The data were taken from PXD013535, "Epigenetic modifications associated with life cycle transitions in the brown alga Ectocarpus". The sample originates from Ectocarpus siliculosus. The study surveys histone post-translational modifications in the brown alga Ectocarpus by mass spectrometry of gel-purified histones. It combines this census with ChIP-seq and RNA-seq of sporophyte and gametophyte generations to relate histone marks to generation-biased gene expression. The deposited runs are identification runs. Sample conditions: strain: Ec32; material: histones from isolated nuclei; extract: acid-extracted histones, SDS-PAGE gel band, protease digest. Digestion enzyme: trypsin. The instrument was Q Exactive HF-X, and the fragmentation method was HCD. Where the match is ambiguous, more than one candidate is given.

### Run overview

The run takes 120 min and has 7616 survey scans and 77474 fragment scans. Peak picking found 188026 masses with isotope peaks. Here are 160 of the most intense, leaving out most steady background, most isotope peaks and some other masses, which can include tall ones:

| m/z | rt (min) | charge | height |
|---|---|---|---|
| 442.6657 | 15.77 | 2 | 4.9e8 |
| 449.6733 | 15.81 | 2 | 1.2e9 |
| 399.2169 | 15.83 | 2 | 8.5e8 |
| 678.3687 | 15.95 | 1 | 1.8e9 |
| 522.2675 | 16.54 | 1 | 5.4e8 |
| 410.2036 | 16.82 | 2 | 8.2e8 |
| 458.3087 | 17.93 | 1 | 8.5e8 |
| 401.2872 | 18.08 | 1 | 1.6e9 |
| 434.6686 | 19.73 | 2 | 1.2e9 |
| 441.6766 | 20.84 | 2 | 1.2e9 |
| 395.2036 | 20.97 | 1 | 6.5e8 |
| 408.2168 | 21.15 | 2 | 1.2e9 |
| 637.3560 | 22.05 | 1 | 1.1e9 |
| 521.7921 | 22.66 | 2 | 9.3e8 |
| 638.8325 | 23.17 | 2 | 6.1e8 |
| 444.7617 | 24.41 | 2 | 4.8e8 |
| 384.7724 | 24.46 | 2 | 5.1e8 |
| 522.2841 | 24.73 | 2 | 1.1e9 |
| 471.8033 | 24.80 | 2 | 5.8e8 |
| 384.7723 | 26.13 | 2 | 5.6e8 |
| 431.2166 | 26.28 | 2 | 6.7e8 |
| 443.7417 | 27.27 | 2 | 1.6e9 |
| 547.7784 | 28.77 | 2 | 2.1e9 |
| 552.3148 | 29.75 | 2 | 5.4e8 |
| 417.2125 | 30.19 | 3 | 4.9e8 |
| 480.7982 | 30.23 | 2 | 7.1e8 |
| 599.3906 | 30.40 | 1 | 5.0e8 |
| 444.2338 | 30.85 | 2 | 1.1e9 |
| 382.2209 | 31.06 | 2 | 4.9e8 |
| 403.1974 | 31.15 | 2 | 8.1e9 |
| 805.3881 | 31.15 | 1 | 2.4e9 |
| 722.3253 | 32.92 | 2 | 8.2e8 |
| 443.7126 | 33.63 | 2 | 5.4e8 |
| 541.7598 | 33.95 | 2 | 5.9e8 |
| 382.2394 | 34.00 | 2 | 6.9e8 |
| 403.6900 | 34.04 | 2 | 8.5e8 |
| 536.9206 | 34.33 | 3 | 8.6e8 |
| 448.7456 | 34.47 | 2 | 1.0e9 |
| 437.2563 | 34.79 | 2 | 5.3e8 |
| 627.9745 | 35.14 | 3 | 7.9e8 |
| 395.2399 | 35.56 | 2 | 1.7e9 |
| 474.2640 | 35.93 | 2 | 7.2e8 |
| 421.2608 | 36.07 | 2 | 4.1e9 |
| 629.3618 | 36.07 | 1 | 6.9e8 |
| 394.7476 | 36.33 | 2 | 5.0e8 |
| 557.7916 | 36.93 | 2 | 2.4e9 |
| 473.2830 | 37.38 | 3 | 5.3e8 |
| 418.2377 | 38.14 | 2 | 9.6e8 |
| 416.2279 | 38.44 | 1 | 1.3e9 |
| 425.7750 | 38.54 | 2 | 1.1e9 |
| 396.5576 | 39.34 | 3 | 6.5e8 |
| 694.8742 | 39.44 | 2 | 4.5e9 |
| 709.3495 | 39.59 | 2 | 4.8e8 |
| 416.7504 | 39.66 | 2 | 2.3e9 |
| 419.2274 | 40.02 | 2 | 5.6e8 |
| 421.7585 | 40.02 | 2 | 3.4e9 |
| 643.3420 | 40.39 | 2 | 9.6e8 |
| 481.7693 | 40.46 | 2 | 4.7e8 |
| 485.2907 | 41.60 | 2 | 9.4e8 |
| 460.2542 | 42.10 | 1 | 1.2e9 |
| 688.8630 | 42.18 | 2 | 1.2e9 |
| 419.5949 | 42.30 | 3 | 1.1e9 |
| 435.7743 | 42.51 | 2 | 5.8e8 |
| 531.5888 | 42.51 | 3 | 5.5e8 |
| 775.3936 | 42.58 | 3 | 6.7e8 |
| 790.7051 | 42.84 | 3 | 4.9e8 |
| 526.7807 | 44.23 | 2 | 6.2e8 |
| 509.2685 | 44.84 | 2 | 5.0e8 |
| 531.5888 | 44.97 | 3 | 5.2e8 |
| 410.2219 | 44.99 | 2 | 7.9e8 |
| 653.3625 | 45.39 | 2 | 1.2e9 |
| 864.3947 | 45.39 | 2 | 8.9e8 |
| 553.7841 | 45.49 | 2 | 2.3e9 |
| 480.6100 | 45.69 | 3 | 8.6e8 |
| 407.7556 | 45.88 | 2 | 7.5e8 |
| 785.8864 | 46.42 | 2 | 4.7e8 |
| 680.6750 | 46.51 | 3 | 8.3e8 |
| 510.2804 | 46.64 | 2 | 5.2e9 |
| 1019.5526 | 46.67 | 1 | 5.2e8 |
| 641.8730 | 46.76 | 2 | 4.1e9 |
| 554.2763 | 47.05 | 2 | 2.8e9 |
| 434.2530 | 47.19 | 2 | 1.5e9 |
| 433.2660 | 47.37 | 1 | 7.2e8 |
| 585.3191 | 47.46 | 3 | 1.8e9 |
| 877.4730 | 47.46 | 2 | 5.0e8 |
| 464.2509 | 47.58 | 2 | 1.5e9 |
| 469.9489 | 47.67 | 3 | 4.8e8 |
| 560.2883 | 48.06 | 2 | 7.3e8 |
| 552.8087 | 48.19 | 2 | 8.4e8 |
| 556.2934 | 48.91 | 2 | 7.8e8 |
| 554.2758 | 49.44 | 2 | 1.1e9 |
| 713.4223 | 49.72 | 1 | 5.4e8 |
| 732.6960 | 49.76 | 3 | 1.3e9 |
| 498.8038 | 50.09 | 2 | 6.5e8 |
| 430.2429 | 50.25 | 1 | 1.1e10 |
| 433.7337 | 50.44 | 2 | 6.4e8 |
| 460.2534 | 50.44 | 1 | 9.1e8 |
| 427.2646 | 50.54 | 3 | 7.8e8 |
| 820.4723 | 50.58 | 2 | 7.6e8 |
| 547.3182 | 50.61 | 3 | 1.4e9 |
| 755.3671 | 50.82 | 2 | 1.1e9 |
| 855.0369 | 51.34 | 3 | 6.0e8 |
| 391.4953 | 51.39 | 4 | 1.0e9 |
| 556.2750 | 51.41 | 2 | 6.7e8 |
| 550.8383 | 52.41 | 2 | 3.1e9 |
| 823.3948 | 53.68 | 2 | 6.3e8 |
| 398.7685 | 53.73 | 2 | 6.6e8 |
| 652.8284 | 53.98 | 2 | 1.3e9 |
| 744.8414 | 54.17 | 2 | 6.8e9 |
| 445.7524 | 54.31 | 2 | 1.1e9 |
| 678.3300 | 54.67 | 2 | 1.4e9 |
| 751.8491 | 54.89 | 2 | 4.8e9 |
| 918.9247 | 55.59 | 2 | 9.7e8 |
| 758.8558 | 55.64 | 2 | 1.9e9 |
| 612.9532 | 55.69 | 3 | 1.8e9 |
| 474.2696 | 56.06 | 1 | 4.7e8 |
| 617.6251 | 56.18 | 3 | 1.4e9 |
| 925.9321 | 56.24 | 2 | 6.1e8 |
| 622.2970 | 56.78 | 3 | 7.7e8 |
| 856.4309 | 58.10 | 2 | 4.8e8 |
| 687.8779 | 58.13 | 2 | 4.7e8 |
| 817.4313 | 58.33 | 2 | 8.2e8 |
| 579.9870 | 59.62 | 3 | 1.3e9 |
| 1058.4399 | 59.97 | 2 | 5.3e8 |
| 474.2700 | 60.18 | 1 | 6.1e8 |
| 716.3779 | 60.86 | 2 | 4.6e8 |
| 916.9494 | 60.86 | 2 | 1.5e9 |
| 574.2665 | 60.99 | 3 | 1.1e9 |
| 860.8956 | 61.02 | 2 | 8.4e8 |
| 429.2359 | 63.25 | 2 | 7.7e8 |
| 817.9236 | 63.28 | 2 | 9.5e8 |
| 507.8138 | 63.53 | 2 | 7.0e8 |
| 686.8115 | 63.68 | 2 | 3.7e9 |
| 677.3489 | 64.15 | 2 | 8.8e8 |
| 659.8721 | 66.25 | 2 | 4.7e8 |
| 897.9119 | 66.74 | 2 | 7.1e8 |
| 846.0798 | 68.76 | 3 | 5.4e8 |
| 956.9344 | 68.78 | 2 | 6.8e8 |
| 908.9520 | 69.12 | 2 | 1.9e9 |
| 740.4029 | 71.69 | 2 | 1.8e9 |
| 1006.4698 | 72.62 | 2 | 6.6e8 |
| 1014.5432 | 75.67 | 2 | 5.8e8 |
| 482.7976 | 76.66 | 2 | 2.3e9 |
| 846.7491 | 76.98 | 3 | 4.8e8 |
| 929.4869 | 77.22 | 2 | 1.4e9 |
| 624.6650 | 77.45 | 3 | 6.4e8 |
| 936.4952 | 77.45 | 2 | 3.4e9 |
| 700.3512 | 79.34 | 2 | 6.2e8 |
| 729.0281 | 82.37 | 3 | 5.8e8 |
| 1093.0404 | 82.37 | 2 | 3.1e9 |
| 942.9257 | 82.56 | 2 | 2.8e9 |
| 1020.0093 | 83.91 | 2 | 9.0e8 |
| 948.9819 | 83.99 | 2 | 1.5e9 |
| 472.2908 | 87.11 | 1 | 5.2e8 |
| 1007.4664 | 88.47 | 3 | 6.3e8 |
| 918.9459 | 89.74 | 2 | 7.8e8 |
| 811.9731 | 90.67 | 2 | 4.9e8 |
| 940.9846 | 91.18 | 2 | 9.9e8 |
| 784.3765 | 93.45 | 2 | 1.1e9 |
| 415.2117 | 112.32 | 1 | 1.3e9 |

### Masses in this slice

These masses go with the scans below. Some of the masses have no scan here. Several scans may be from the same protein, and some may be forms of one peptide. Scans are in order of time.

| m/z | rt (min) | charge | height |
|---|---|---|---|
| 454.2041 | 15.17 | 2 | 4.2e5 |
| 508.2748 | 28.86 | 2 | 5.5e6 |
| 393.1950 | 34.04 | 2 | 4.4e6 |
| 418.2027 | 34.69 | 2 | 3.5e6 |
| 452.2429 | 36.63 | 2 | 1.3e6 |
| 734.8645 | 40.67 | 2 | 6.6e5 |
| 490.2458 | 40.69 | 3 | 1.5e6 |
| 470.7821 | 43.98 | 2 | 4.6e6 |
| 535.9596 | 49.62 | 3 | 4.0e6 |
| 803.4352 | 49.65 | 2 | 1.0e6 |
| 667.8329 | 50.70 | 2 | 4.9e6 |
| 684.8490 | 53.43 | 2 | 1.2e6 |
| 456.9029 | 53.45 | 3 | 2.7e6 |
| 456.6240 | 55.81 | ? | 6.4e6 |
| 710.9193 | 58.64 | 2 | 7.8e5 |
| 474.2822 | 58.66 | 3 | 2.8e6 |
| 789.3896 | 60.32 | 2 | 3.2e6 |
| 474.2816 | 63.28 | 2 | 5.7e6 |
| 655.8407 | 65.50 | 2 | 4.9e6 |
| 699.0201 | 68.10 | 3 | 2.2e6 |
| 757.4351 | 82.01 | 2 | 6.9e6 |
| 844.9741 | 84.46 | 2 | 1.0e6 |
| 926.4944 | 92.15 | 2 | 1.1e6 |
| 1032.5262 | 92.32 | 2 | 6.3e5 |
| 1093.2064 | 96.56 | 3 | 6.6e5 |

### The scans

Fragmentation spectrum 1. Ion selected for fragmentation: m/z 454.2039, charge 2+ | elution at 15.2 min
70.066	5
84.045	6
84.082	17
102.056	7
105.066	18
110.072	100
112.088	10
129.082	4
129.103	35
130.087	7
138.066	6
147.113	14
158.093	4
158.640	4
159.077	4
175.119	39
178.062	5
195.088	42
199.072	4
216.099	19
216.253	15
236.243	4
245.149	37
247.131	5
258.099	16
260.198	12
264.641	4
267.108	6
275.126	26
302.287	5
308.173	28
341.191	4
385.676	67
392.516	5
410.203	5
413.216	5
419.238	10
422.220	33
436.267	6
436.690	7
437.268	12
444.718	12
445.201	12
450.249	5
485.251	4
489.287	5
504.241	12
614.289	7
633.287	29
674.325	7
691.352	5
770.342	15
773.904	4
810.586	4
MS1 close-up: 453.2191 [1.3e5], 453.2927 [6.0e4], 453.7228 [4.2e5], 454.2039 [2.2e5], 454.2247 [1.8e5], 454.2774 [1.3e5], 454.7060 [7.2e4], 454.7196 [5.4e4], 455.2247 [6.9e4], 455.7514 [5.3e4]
Best candidate: HHEEAER
Certainty: 0.85
Source protein: Saccharopine dehydrogenase NADP binding domain-containing protein (Esi_0070_0139, D8LSB2)
Fragment assignments: 84.05: imm. E-18, 102.06: imm. E, 110.07: imm. H, 112.09: imm. R-17, 158.09: y1-17, 175.12: y1, 247.13: a2, 267.11: b4^2+, 275.13: b2, 385.68: y6^2+, 445.20: p-18^2+, 504.24: y4, 633.29: y5, 770.34: y6

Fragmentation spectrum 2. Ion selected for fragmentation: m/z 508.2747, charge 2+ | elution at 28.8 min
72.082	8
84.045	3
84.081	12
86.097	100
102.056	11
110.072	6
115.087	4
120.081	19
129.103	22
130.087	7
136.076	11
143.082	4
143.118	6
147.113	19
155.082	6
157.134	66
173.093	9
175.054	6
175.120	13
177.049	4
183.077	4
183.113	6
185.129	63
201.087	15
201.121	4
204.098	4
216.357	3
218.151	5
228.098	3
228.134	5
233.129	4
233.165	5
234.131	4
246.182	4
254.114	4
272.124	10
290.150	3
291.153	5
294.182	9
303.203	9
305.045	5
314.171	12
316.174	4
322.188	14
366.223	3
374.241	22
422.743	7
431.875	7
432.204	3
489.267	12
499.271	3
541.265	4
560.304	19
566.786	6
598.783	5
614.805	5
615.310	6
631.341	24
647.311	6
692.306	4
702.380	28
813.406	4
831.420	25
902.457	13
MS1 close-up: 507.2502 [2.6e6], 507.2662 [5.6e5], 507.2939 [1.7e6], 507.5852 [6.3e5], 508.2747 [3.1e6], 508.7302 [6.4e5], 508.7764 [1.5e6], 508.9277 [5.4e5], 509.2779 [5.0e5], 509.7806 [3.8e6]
Best candidate: LAEAAADAGVK
Certainty: 0.99
Source protein: NAD(P)-binding domain-containing protein (Esi_0138_0001, D7FJU6)
Fragment assignments: 72.08: imm. V, 84.05: imm. E-18, 84.08: imm. K-17, 86.10: imm. L/I, 102.06: imm. E, 115.09: int(AA-28), 129.10: y1-18, 130.09: y1-17, 143.08: int(AA), 147.11: y1, 157.13: a2, 173.09: int(AE-28), 183.08: int(AE-18), 185.13: b2, 201.09: int(AE), 228.13: int(AGV), 246.18: y2, 254.11: int(AEA-18), 272.12: int(AEA), 303.20: y3, 314.17: b3, 316.17: y7^2+, 374.24: y4, 489.27: y5, 499.27: p-18^2+, 560.30: y6, 631.34: y7, 702.38: y8, 813.41: y9-18, 831.42: y9, 902.46: y10

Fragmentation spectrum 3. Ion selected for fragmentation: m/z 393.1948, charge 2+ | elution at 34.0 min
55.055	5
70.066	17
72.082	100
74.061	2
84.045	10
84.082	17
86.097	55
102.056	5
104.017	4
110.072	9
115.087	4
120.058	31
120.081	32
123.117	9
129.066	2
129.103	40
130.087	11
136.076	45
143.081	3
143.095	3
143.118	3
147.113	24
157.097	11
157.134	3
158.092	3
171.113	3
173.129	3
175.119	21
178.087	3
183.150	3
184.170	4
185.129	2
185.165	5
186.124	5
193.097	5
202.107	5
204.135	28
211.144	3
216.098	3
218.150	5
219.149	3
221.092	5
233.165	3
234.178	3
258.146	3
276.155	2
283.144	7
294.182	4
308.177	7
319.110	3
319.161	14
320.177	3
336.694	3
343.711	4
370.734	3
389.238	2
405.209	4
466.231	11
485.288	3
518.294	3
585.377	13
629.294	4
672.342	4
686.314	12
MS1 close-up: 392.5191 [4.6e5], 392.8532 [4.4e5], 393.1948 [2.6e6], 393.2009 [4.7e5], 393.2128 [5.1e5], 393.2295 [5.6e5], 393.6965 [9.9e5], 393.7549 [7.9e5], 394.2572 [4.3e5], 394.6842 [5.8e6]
Best candidate: VGYFDGK
Certainty: 0.99
Source protein: NAD(P)-binding domain-containing protein (Esi_0138_0001, D7FJU6)
Fragment assignments: 72.08: imm. V, 84.08: imm. K-17, 120.08: imm. F, 129.10: a2, 130.09: y1-17, 136.08: imm. Y, 147.11: y1, 157.10: b2, 186.12: y2-18, 193.10: int(GY-28), 204.14: y2, 221.09: int(GY), 319.16: y3, 466.23: y4, 629.29: y5, 686.31: y6

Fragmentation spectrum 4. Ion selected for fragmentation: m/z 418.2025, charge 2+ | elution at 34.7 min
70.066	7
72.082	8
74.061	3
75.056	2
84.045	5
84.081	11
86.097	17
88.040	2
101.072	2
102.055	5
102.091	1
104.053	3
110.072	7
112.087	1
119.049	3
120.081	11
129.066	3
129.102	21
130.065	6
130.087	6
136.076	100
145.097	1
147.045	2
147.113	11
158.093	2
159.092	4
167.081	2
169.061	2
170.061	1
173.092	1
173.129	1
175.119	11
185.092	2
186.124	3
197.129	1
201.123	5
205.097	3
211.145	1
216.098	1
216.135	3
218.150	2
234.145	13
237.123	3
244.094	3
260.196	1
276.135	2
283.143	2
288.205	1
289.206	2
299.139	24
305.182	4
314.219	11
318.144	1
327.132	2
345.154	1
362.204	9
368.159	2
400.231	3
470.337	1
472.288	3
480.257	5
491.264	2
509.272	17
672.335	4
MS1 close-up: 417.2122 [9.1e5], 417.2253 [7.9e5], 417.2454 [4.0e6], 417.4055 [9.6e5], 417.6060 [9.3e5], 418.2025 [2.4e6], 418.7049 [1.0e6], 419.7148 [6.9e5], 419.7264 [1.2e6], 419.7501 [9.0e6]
Best candidate: YYFGASK
Certainty: 0.99
Source protein: Saccharopine dehydrogenase NADP binding domain-containing protein (Esi_0070_0139, D8LSB2)
Fragment assignments: 84.08: imm. K-17, 101.07: int(GA-28), 120.08: imm. F, 129.07: int(GA), 129.10: y1-18, 130.09: y1-17, 136.08: imm. Y, 147.11: y1, 173.09: y4-17^2+, 205.10: int(FG), 216.10: int(GAS), 216.14: y2-18, 234.15: y2, 276.14: int(FGA), 299.14: a2, 305.18: y3, 327.13: b2, 362.20: y4, 368.16: int(YFG), 491.26: y5-18, 509.27: y5, 672.34: y6

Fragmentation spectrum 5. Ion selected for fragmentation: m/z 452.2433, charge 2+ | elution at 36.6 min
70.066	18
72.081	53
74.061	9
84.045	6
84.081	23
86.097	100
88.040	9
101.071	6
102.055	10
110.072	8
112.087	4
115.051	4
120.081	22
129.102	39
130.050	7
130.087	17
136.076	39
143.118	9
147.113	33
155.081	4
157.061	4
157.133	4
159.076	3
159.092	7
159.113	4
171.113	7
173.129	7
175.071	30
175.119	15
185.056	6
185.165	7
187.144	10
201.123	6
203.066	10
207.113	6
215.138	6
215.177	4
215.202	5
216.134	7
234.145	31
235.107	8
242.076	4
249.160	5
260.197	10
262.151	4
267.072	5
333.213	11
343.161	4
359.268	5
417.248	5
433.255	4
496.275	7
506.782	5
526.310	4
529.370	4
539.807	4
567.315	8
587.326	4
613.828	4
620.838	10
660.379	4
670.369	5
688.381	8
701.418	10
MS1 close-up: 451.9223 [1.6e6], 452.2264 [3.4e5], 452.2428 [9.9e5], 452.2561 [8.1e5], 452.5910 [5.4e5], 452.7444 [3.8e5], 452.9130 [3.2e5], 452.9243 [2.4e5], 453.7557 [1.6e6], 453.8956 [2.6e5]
Best candidate: DSGDAVVLK
Certainty: 0.80
Source protein: NAD(P)-binding domain-containing protein (Esi_0138_0001, D7FJU6), if the peptide is right
Fragment assignments: 72.08: imm. V, 84.08: imm. K-17, 86.10: imm. L/I, 88.04: a1, 129.10: y1-18, 130.09: y1-17, 147.11: y1, 175.07: a2, 185.06: b2-18, 203.07: b2, 242.08: b3-18, 260.20: y2, 343.16: int(GDAV), 359.27: y3, 529.37: y5, 701.42: y7
Likely also present: LYRPGTVAYVSK (3+, m/z 451.92): 234.15: y2, 333.21: y3, 433.26: b3, 496.28: y4, 567.32: y5, 587.33: b5, 688.38: b6

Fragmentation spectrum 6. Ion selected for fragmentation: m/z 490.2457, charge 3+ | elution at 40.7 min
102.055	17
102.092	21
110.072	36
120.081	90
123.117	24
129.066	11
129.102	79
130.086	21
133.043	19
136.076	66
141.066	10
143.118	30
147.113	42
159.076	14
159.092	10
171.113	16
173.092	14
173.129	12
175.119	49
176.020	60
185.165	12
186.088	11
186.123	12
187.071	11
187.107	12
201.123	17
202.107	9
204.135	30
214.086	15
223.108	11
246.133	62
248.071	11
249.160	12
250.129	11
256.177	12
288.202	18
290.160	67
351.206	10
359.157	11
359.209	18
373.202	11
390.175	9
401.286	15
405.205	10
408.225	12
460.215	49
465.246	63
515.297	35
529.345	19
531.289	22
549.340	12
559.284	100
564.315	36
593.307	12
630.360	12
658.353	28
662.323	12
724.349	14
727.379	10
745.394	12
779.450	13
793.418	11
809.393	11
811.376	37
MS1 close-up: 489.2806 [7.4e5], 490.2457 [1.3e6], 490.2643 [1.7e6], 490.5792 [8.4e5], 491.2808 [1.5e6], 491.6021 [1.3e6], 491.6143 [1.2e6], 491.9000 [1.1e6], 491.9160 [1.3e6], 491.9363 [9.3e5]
Best candidate: RSDTVVSC[Carbamidomethyl]VGGFGK
Certainty: 0.99
Source protein: NAD(P)-binding domain-containing protein (Esi_0138_0001, D7FJU6)
Fragment assignments: 120.08: imm. F, 129.10: y1-18, 130.09: y1-17, 133.04: imm. C(cam), 147.11: y1, 186.12: y2-18, 187.11: y2-17, 204.14: y2, 351.21: y3, 408.23: y4, 460.22: b4, 465.25: y5, 531.29: a5, 559.28: b5, 564.32: y6, 630.36: a6, 658.35: b6, 724.35: y7, 727.38: b7-18, 745.39: b7, 811.38: y8

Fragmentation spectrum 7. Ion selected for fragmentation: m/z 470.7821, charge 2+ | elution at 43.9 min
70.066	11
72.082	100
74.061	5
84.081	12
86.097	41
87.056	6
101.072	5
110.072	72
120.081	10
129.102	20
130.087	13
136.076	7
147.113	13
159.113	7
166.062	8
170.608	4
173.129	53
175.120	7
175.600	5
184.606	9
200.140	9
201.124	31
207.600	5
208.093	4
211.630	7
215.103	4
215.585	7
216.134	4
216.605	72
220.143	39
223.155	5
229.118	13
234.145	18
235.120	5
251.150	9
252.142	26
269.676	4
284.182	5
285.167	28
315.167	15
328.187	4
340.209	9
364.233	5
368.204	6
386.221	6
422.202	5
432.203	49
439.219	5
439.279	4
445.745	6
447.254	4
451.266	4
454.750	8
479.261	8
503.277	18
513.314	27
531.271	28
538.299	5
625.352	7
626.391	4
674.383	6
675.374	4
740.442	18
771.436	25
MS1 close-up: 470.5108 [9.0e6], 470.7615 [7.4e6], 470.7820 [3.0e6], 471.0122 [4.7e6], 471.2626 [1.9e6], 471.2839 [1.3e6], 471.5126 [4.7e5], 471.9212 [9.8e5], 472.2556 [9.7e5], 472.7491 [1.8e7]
Best candidate: TVNIPLQR
Certainty: 0.40
Source protein: NAD(P)-binding domain-containing protein (Esi_0138_0001, D7FJU6), if the peptide is right
Fragment assignments: 70.07: imm. P, 72.08: imm. V, 74.06: a1, 86.10: imm. L/I, 87.06: imm. N, 101.07: imm. Q, 173.13: a2, 175.12: y1, 201.12: b2, 315.17: b3, 513.31: y4, 740.44: y6
Likely also present: RQM[Oxidation]VVDIIHPGVANVSK (4+, m/z 470.51): 147.11: y1, 234.15: y2, 285.17: b2, 432.20: b3, 447.25: y4, 531.27: b4, 674.38: y7, 771.44: y8

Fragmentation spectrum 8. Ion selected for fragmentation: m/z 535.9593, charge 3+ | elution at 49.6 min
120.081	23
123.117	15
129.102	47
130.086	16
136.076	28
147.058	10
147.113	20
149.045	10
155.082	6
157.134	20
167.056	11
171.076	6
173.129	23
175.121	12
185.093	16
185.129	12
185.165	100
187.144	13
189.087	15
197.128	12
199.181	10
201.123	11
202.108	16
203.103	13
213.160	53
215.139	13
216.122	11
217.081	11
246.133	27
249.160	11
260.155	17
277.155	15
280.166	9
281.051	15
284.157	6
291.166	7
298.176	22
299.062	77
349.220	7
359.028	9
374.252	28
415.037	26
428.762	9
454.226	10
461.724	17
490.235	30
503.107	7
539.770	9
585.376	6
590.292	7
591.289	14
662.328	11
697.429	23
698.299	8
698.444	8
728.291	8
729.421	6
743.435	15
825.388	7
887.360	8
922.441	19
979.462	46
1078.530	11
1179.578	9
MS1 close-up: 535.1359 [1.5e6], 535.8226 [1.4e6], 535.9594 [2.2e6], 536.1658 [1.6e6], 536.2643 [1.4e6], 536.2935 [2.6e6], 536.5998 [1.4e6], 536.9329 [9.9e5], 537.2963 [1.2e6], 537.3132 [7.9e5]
Best candidate: VIITTVGPYAHYGSK
Certainty: 0.99
Source protein: Saccharopine dehydrogenase NADP binding domain-containing protein (Esi_0070_0139, D8LSB2)
Fragment assignments: 129.10: y1-18, 130.09: y1-17, 136.08: imm. Y, 147.11: y1, 185.17: a2, 213.16: b2, 291.17: y3, 454.23: y4, 461.72: y8^2+, 490.24: y9^2+, 539.77: y10^2+, 590.29: y11^2+, 591.29: y5, 662.33: y6, 825.39: y7, 922.44: y8, 979.46: y9, 1078.53: y10, 1179.58: y11

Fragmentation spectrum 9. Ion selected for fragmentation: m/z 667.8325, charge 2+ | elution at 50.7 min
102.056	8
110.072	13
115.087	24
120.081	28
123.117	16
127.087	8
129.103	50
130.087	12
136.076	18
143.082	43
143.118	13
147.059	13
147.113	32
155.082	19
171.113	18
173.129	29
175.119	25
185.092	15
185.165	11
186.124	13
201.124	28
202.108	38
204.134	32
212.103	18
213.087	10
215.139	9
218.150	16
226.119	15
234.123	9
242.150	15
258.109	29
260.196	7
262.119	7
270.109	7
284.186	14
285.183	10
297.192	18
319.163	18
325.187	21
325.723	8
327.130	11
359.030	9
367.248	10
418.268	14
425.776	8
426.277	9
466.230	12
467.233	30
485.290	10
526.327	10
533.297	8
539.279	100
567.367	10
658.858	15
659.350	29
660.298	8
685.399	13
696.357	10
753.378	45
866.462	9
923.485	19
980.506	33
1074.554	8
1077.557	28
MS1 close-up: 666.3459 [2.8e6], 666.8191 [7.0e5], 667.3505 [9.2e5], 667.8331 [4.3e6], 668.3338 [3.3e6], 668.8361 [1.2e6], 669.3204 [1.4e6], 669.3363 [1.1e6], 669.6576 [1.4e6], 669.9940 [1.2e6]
Best candidate: AADPGGLGYDSLAK
Certainty: 0.99
Source protein: Saccharopine dehydrogenase NADP binding domain-containing protein (Esi_0070_0139, D8LSB2)
Fragment assignments: 115.09: a2, 129.10: y1-18, 130.09: y1-17, 136.08: imm. Y, 143.08: b2, 147.11: y1, 201.12: y2-17, 212.10: int(PGG), 218.15: y2, 258.11: b3, 270.11: int(DPG), 325.19: int(PGGL), 327.13: int(DPGG), 418.27: y4, 533.30: y5, 539.28: y11^2+, 696.36: y6, 753.38: y7, 866.46: y8, 923.49: y9, 980.51: y10, 1077.56: y11

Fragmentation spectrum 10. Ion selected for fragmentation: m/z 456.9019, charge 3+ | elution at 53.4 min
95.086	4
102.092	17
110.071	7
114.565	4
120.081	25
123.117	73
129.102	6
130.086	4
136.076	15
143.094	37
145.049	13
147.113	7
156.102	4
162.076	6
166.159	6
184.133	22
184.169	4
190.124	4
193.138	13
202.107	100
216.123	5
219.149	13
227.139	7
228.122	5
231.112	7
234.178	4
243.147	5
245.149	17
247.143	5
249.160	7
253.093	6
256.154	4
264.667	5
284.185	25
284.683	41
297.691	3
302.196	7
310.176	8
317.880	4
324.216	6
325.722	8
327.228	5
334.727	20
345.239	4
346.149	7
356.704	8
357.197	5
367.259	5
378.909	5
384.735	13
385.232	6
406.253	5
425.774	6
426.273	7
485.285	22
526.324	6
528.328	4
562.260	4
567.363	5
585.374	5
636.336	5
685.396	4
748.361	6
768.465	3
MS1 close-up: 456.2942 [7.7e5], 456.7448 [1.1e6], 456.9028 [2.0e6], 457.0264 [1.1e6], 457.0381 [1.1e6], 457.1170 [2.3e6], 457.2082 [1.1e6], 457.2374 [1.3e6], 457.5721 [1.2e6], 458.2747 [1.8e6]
Best candidate: QFVFVSVHDYK
Certainty: 0.90
Source protein: NAD(P)-binding domain-containing protein (Esi_0138_0001, D7FJU6)
Fragment assignments: 110.07: imm. H, 120.08: imm. F, 129.10: y1-18, 130.09: y1-17, 136.08: imm. Y, 147.11: y1, 310.18: y2, 357.20: b3-18, 562.26: y4, 748.36: y6

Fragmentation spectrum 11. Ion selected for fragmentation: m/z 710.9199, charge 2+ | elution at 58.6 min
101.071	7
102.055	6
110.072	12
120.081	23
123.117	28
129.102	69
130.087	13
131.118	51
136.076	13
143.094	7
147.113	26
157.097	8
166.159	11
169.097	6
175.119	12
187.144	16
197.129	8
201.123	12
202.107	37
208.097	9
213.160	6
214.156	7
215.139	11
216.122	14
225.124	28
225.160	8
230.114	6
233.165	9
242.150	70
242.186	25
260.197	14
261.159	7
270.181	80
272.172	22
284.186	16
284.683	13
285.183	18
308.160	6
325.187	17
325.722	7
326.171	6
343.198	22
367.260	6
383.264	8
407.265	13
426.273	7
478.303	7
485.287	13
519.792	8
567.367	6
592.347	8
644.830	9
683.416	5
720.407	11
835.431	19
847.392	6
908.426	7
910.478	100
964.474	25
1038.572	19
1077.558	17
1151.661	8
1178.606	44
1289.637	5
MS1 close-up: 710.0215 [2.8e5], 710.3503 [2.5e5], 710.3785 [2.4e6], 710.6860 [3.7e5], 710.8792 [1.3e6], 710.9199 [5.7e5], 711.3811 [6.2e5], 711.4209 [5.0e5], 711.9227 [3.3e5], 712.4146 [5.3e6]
Best candidate: GVILKPAFIYGSR
Certainty: 0.90
Source protein: NAD(P)-binding domain-containing protein (Esi_0138_0001, D7FJU6)
Fragment assignments: 120.08: imm. F, 129.10: a2, 136.08: imm. Y, 157.10: b2, 175.12: y1, 242.19: a3, 270.18: b3, 383.26: b4, 519.79: y9^2+, 910.48: y8, 1038.57: y9, 1151.66: y10

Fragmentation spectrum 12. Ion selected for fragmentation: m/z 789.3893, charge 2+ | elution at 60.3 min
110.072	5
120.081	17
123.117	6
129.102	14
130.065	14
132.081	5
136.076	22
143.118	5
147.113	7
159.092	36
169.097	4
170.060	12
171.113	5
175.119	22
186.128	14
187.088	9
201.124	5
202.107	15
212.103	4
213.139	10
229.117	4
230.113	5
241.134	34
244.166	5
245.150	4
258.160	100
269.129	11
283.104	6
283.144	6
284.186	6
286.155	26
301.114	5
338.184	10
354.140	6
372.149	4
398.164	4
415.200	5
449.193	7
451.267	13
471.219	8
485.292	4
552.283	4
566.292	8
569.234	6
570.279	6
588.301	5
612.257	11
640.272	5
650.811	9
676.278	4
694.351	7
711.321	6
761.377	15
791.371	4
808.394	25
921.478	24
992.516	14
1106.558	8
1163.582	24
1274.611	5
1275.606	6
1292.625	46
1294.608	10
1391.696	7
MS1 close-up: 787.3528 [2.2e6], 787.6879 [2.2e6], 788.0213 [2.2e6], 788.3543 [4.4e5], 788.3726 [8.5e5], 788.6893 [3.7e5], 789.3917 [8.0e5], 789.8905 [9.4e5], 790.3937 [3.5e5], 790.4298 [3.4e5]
Best candidate: WVEGNALNQDLYR
Certainty: 0.99
Source protein: NAD(P)-binding domain-containing protein (Esi_0138_0001, D7FJU6)
Fragment assignments: 136.08: imm. Y, 159.09: imm. W, 175.12: y1, 201.12: int(VE-28), 229.12: int(VE), 258.16: a2, 283.10: int(EGN-18), 286.16: b2, 301.11: int(EGN), 338.18: y2, 372.15: int(EGNA), 415.20: b3, 451.27: y3, 471.22: int(LNQD), 566.29: y4, 569.23: b5-17, 640.27: b6-17, 694.35: y5, 791.37: y6-17, 808.39: y6, 921.48: y7, 992.52: y8, 1106.56: y9, 1163.58: y10, 1274.61: y11-18, 1275.61: y11-17, 1292.63: y11, 1391.70: y12

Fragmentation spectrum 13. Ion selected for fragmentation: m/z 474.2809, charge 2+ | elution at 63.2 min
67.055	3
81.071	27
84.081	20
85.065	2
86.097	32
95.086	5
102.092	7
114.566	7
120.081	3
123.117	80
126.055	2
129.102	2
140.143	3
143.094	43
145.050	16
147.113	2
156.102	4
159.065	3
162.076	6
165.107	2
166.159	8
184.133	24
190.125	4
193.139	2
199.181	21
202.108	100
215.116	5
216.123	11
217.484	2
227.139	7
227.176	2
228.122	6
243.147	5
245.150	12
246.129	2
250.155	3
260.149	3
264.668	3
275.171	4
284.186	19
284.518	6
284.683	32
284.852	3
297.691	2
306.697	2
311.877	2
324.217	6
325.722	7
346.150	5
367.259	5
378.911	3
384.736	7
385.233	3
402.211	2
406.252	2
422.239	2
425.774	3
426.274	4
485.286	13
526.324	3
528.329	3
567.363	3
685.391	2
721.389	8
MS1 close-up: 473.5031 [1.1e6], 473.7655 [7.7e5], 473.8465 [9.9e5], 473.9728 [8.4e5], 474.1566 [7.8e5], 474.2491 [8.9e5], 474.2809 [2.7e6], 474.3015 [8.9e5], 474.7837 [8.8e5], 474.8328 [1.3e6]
Best candidate: LIGELFGAK
Certainty: 0.90
Source protein: NAD(P)-binding domain-containing protein (Esi_0138_0001, D7FJU6)
Fragment assignments: 84.08: imm. K-17, 86.10: imm. L/I, 120.08: imm. F, 129.10: y1-18, 147.11: y1, 199.18: a2, 227.18: b2, 275.17: y3, 422.24: y4, 526.32: b5, 721.39: y7

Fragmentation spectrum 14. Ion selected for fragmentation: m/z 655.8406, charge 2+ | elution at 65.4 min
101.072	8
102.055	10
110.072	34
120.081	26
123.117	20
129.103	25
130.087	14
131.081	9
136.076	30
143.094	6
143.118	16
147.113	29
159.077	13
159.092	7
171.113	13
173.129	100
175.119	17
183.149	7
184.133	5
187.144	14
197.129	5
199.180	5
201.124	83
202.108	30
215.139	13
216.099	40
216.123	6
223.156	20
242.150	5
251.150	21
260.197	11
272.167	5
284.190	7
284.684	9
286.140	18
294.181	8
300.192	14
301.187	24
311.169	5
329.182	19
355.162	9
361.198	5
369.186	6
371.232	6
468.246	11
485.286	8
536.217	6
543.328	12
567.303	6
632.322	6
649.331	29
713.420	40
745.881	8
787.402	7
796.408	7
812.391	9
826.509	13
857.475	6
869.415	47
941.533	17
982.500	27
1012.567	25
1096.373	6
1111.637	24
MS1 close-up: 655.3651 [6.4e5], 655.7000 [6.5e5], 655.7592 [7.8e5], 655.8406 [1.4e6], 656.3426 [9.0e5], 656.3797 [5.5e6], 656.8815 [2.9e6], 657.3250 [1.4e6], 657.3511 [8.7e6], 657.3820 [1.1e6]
Best candidate: SAGLLGYPETFR
Certainty: 0.99
Source protein: Saccharopine dehydrogenase NADP binding domain-containing protein (Esi_0070_0139, D8LSB2)
Fragment assignments: 102.06: imm. E, 120.08: imm. F, 131.08: a2, 136.08: imm. Y, 159.08: b2, 175.12: y1, 216.10: b3, 242.15: int(AGL), 301.19: a4, 311.17: b4-18, 329.18: b4, 649.33: y5, 812.39: y6, 869.42: y7, 982.50: y8

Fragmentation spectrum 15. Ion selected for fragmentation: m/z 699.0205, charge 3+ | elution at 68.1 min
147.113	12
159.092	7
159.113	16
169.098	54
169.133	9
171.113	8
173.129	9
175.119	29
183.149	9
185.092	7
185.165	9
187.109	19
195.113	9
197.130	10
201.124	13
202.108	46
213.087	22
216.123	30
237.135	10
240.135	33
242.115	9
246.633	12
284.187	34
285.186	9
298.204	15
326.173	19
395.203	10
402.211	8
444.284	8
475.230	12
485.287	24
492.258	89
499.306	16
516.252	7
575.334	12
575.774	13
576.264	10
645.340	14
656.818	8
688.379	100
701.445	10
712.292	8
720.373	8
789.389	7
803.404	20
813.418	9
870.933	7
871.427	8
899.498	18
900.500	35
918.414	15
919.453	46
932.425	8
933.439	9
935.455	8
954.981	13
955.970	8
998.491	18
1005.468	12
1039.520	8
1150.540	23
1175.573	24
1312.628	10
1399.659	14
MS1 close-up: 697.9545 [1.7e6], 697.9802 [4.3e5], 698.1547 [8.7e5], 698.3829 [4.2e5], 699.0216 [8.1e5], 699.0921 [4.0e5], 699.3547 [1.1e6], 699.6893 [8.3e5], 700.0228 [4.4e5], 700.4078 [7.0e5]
Best candidate: VSAPDLISHGLSDDPVPGYR
Certainty: 0.99
Source protein: Hydrolase, alpha/beta fold family (Esi_0108_0070, D7FHI3)
Fragment assignments: 159.11: a2, 169.10: b2-18, 169.13: int(PV-28), 171.11: int(GL), 173.13: int(IS-28), 175.12: y1, 185.09: int(PD-28), 187.11: b2, 197.13: int(PV), 201.12: int(IS), 213.09: int(PD), 240.14: b3-18, 246.63: y4^2+, 326.17: int(PDL), 395.20: y3, 402.21: y7^2+, 475.23: y4-17, 492.26: y4, 656.82: y12^2+, 688.38: y6, 803.40: y7, 813.42: y15^2+, 870.93: y16^2+, 919.45: y17^2+, 954.98: y18^2+, 998.49: y19^2+, 1005.47: y9, 1175.57: y11, 1312.63: y12, 1399.66: y13

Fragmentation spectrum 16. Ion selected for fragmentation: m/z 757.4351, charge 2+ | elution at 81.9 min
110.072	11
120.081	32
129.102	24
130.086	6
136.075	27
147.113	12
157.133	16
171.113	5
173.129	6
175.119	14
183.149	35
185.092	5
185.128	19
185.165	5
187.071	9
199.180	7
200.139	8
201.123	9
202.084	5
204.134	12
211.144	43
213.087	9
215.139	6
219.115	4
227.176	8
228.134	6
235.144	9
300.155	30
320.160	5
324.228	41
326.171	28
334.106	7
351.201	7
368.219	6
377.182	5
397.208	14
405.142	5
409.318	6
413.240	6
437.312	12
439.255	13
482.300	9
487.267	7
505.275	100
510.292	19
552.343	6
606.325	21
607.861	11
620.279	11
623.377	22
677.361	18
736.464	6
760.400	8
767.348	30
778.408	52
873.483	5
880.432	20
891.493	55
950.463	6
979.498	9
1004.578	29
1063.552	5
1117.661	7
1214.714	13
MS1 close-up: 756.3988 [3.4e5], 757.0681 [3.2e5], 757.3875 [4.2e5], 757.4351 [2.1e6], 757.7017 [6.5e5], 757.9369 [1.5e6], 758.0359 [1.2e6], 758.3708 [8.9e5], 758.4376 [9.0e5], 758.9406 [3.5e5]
Best candidate: LADPLLLTATPGFGK
Certainty: 0.99
Source protein: Saccharopine dehydrogenase NADP binding domain-containing protein (Esi_0070_0139, D8LSB2)
Fragment assignments: 120.08: imm. F, 129.10: y1-18, 130.09: y1-17, 147.11: y1, 157.13: a2, 183.15: int(PL-28), 185.09: int(DP-28), 185.13: b2, 187.07: int(AD), 199.18: int(LL-28), 204.13: y2, 211.14: int(PL), 213.09: int(DP), 215.14: int(LT), 227.18: int(LL), 300.16: b3, 324.23: int(PLL), 326.17: int(DPL), 351.20: y3, 397.21: b4, 437.31: int(PLLL), 439.26: int(DPLL), 482.30: a5, 505.28: y5, 510.29: b5, 606.33: y6, 607.86: y12^2+, 623.38: b6, 677.36: y7, 736.46: b7, 760.40: y8-18, 778.41: y8, 873.48: y9-18, 891.49: y9, 1004.58: y10, 1117.66: y11, 1214.71: y12
Likely also present: VYGLNNVQAGEM[Oxidation]VIFDC[Carbamidomethyl]GLR (3+, m/z 757.70): 175.12: y1, 320.16: b3, 620.28: y5, 767.35: y6, 880.43: y7, 979.50: y8

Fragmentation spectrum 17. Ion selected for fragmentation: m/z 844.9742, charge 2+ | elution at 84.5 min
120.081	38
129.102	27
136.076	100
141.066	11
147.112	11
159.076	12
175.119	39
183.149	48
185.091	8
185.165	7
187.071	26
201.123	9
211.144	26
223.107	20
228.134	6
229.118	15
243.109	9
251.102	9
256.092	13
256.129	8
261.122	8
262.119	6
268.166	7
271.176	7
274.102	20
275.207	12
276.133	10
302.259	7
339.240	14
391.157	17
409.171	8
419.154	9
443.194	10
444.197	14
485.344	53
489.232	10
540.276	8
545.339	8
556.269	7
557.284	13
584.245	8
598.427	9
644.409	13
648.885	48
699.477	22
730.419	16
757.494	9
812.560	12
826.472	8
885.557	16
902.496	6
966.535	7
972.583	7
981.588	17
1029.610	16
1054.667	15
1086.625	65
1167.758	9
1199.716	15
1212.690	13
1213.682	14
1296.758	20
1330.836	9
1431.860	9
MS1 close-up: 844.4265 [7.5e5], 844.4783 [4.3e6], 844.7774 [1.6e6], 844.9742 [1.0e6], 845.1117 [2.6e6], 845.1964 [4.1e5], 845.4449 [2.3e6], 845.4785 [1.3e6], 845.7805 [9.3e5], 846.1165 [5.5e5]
Best candidate: LDYPIGGSGAIVSALVR via the M+1 peak
Certainty: 0.99
Source protein: Carotenoid isomerase-like protein (CRTISO-like2, D7FIR6)
Fragment assignments: 136.08: imm. Y, 175.12: y1, 201.12: a2, 228.13: int(IGG), 229.12: b2, 268.17: int(PIG), 489.23: b4, 545.34: y5, 644.41: y6, 648.89: y14^2+, 730.42: y15^2+, 757.49: y7, 885.56: y9, 972.58: y10, 1029.61: y11, 1086.63: y12, 1199.72: y13, 1296.76: y14

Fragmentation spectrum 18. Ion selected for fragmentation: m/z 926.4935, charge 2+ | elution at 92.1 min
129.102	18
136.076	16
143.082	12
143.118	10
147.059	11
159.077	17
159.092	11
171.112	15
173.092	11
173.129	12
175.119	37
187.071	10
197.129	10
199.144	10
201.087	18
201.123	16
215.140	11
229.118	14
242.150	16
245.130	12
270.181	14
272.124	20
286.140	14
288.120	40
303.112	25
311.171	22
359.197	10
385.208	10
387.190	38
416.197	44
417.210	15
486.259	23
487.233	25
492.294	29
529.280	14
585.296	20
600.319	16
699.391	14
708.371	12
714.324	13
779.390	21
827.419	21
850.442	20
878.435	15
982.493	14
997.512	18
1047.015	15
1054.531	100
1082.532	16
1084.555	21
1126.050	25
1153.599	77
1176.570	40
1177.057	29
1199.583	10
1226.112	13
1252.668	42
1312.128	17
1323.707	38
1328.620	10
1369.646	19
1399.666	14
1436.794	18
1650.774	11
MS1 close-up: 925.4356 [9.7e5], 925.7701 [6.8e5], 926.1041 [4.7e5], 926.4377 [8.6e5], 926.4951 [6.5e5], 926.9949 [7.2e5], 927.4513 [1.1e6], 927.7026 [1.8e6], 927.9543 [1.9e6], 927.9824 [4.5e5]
Best candidate: unknown

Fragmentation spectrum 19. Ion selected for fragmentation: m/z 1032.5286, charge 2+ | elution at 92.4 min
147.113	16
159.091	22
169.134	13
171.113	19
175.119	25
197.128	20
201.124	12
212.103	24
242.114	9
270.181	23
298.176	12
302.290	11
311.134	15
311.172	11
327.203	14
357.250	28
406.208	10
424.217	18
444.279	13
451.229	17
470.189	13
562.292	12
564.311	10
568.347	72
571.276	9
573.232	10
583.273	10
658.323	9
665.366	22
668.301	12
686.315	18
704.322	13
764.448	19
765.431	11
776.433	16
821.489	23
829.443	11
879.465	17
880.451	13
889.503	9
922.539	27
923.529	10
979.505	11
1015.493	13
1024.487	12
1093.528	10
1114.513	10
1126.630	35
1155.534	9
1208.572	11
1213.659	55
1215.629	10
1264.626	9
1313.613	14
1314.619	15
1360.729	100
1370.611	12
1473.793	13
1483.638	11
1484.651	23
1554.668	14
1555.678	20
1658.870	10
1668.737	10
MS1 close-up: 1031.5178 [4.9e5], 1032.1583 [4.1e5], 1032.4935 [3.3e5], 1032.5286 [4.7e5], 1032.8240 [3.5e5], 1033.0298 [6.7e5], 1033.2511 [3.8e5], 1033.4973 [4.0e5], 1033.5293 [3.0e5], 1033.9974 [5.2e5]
Best candidate: FDSGPSIFSGFTGPVPNPLK
Certainty: 0.99
Source protein: Carotenoid isomerase-like protein (CRTISO-like2, D7FIR6)
Fragment assignments: 147.11: y1, 242.11: int(SGP), 298.18: int(PSI), 311.17: int(VPN), 357.25: y3, 568.35: y5, 573.23: b6-18, 686.32: b7-18, 704.32: b7, 821.49: y8, 922.54: y9, 1126.63: y11, 1213.66: y12, 1360.73: y13

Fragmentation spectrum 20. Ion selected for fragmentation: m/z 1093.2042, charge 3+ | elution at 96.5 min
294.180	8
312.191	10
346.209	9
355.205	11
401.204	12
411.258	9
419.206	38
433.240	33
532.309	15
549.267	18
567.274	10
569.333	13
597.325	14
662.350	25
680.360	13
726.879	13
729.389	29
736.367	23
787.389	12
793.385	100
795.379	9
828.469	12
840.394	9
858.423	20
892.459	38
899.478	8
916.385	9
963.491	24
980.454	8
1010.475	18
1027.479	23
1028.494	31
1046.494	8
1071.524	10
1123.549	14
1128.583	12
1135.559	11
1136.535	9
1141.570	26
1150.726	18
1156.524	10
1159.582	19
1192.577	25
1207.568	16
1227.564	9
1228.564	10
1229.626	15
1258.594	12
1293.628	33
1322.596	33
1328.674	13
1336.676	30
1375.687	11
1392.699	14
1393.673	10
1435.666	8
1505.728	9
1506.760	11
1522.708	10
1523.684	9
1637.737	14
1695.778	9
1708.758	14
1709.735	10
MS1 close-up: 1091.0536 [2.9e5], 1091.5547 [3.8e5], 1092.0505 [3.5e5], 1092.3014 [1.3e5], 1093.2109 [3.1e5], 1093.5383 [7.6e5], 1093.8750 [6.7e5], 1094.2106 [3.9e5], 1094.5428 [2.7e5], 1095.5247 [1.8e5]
Best candidate: LASEIDSAASTLPTIVADSLDDEAVGGM[Oxidation]VSQAK
Certainty: 0.99
Source protein: Saccharopine dehydrogenase NADP binding domain-containing protein (Esi_0070_0139, D8LSB2)
Fragment assignments: 294.18: int(TLP-18), 312.19: int(TLP), 346.21: y3, 401.20: b4, 411.26: int(PTIV), 433.24: y4, 532.31: y5, 597.33: int(PTIVAD), 729.39: y8-64, 736.37: y7, 787.39: b8, 793.39: y8, 858.42: b9, 892.46: y9, 963.49: y10, 1028.49: b11-18, 1046.49: b11, 1141.57: b12-18, 1159.58: b12, 1207.57: y12, 1258.59: y13-64, 1322.60: y13, 1435.67: y14, 1522.71: y15, 1637.74: y16, 1708.76: y17

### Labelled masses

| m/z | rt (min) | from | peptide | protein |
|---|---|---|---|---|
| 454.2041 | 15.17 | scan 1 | HHEEAER | Saccharopine dehydrogenase NADP binding domain-containing protein (D8LSB2) |
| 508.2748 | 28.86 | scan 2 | LAEAAADAGVK | NAD(P)-binding domain-containing protein (D7FJU6) |
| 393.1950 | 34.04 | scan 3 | VGYFDGK | NAD(P)-binding domain-containing protein (D7FJU6) |
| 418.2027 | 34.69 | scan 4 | YYFGASK | Saccharopine dehydrogenase NADP binding domain-containing protein (D8LSB2) |
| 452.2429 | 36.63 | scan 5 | DSGDAVVLK (uncertain) | NAD(P)-binding domain-containing protein (D7FJU6), if the peptide is right |
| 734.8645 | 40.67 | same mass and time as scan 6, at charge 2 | RSDTVVSC[Carbamidomethyl]VGGFGK | NAD(P)-binding domain-containing protein (D7FJU6) |
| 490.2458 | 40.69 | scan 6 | RSDTVVSC[Carbamidomethyl]VGGFGK | NAD(P)-binding domain-containing protein (D7FJU6) |
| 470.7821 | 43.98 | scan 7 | TVNIPLQR (only a guess) | NAD(P)-binding domain-containing protein (D7FJU6), if the peptide is right |
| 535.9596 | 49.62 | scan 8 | VIITTVGPYAHYGSK | Saccharopine dehydrogenase NADP binding domain-containing protein (D8LSB2) |
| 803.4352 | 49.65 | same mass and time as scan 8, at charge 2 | VIITTVGPYAHYGSK | Saccharopine dehydrogenase NADP binding domain-containing protein (D8LSB2) |
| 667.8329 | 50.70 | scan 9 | AADPGGLGYDSLAK | Saccharopine dehydrogenase NADP binding domain-containing protein (D8LSB2) |
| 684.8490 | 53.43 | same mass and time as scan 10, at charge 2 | QFVFVSVHDYK | NAD(P)-binding domain-containing protein (D7FJU6) |
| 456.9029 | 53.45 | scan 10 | QFVFVSVHDYK | NAD(P)-binding domain-containing protein (D7FJU6) |
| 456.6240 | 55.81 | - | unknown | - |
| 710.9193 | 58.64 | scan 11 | GVILKPAFIYGSR | NAD(P)-binding domain-containing protein (D7FJU6) |
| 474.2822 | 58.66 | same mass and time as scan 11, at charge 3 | GVILKPAFIYGSR | NAD(P)-binding domain-containing protein (D7FJU6) |
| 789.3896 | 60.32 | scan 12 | WVEGNALNQDLYR | NAD(P)-binding domain-containing protein (D7FJU6) |
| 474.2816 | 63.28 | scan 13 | LIGELFGAK | NAD(P)-binding domain-containing protein (D7FJU6) |
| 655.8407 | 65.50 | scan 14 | SAGLLGYPETFR | Saccharopine dehydrogenase NADP binding domain-containing protein (D8LSB2) |
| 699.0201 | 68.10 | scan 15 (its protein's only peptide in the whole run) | VSAPDLISHGLSDDPVPGYR | Hydrolase, alpha/beta fold family (D7FHI3) (rests on one peptide) |
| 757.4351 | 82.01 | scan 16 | LADPLLLTATPGFGK | Saccharopine dehydrogenase NADP binding domain-containing protein (D8LSB2) |
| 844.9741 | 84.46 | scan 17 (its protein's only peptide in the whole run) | LDYPIGGSGAIVSALVR via the M+1 peak | CRTISO-like2 (rests on one peptide) |
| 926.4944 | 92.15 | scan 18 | unknown | - |
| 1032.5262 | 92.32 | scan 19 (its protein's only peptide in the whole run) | FDSGPSIFSGFTGPVPNPLK | CRTISO-like2 (rests on one peptide) |
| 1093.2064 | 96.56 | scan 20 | LASEIDSAASTLPTIVADSLDDEAVGGM[Oxidation]VSQAK | Saccharopine dehydrogenase NADP binding domain-containing protein (D8LSB2) |

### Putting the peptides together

- Scans 1, 4, 8, 9, 14, 16 and 20: 7 peptides of Saccharopine dehydrogenase NADP binding domain-containing protein (Esi_0070_0139, D8LSB2). These scans cover residues 57-104, 133-139, 179-185, 214-242 and 261-272 of its 418 residues.
- Scans 2, 3, 6, 10, 11, 12 and 13: 7 peptides of NAD(P)-binding domain-containing protein (Esi_0138_0001, D7FJU6). These scans cover residues 99-111, 116-129, 145-166, 174-180 and 186-207 of its 304 residues. Scans 5 and 7 may belong here too.
- Scans 17 and 19: 2 peptides of Carotenoid isomerase-like protein (CRTISO-like2, D7FIR6). These scans cover residues 174-193 and 348-364 of its 657 residues.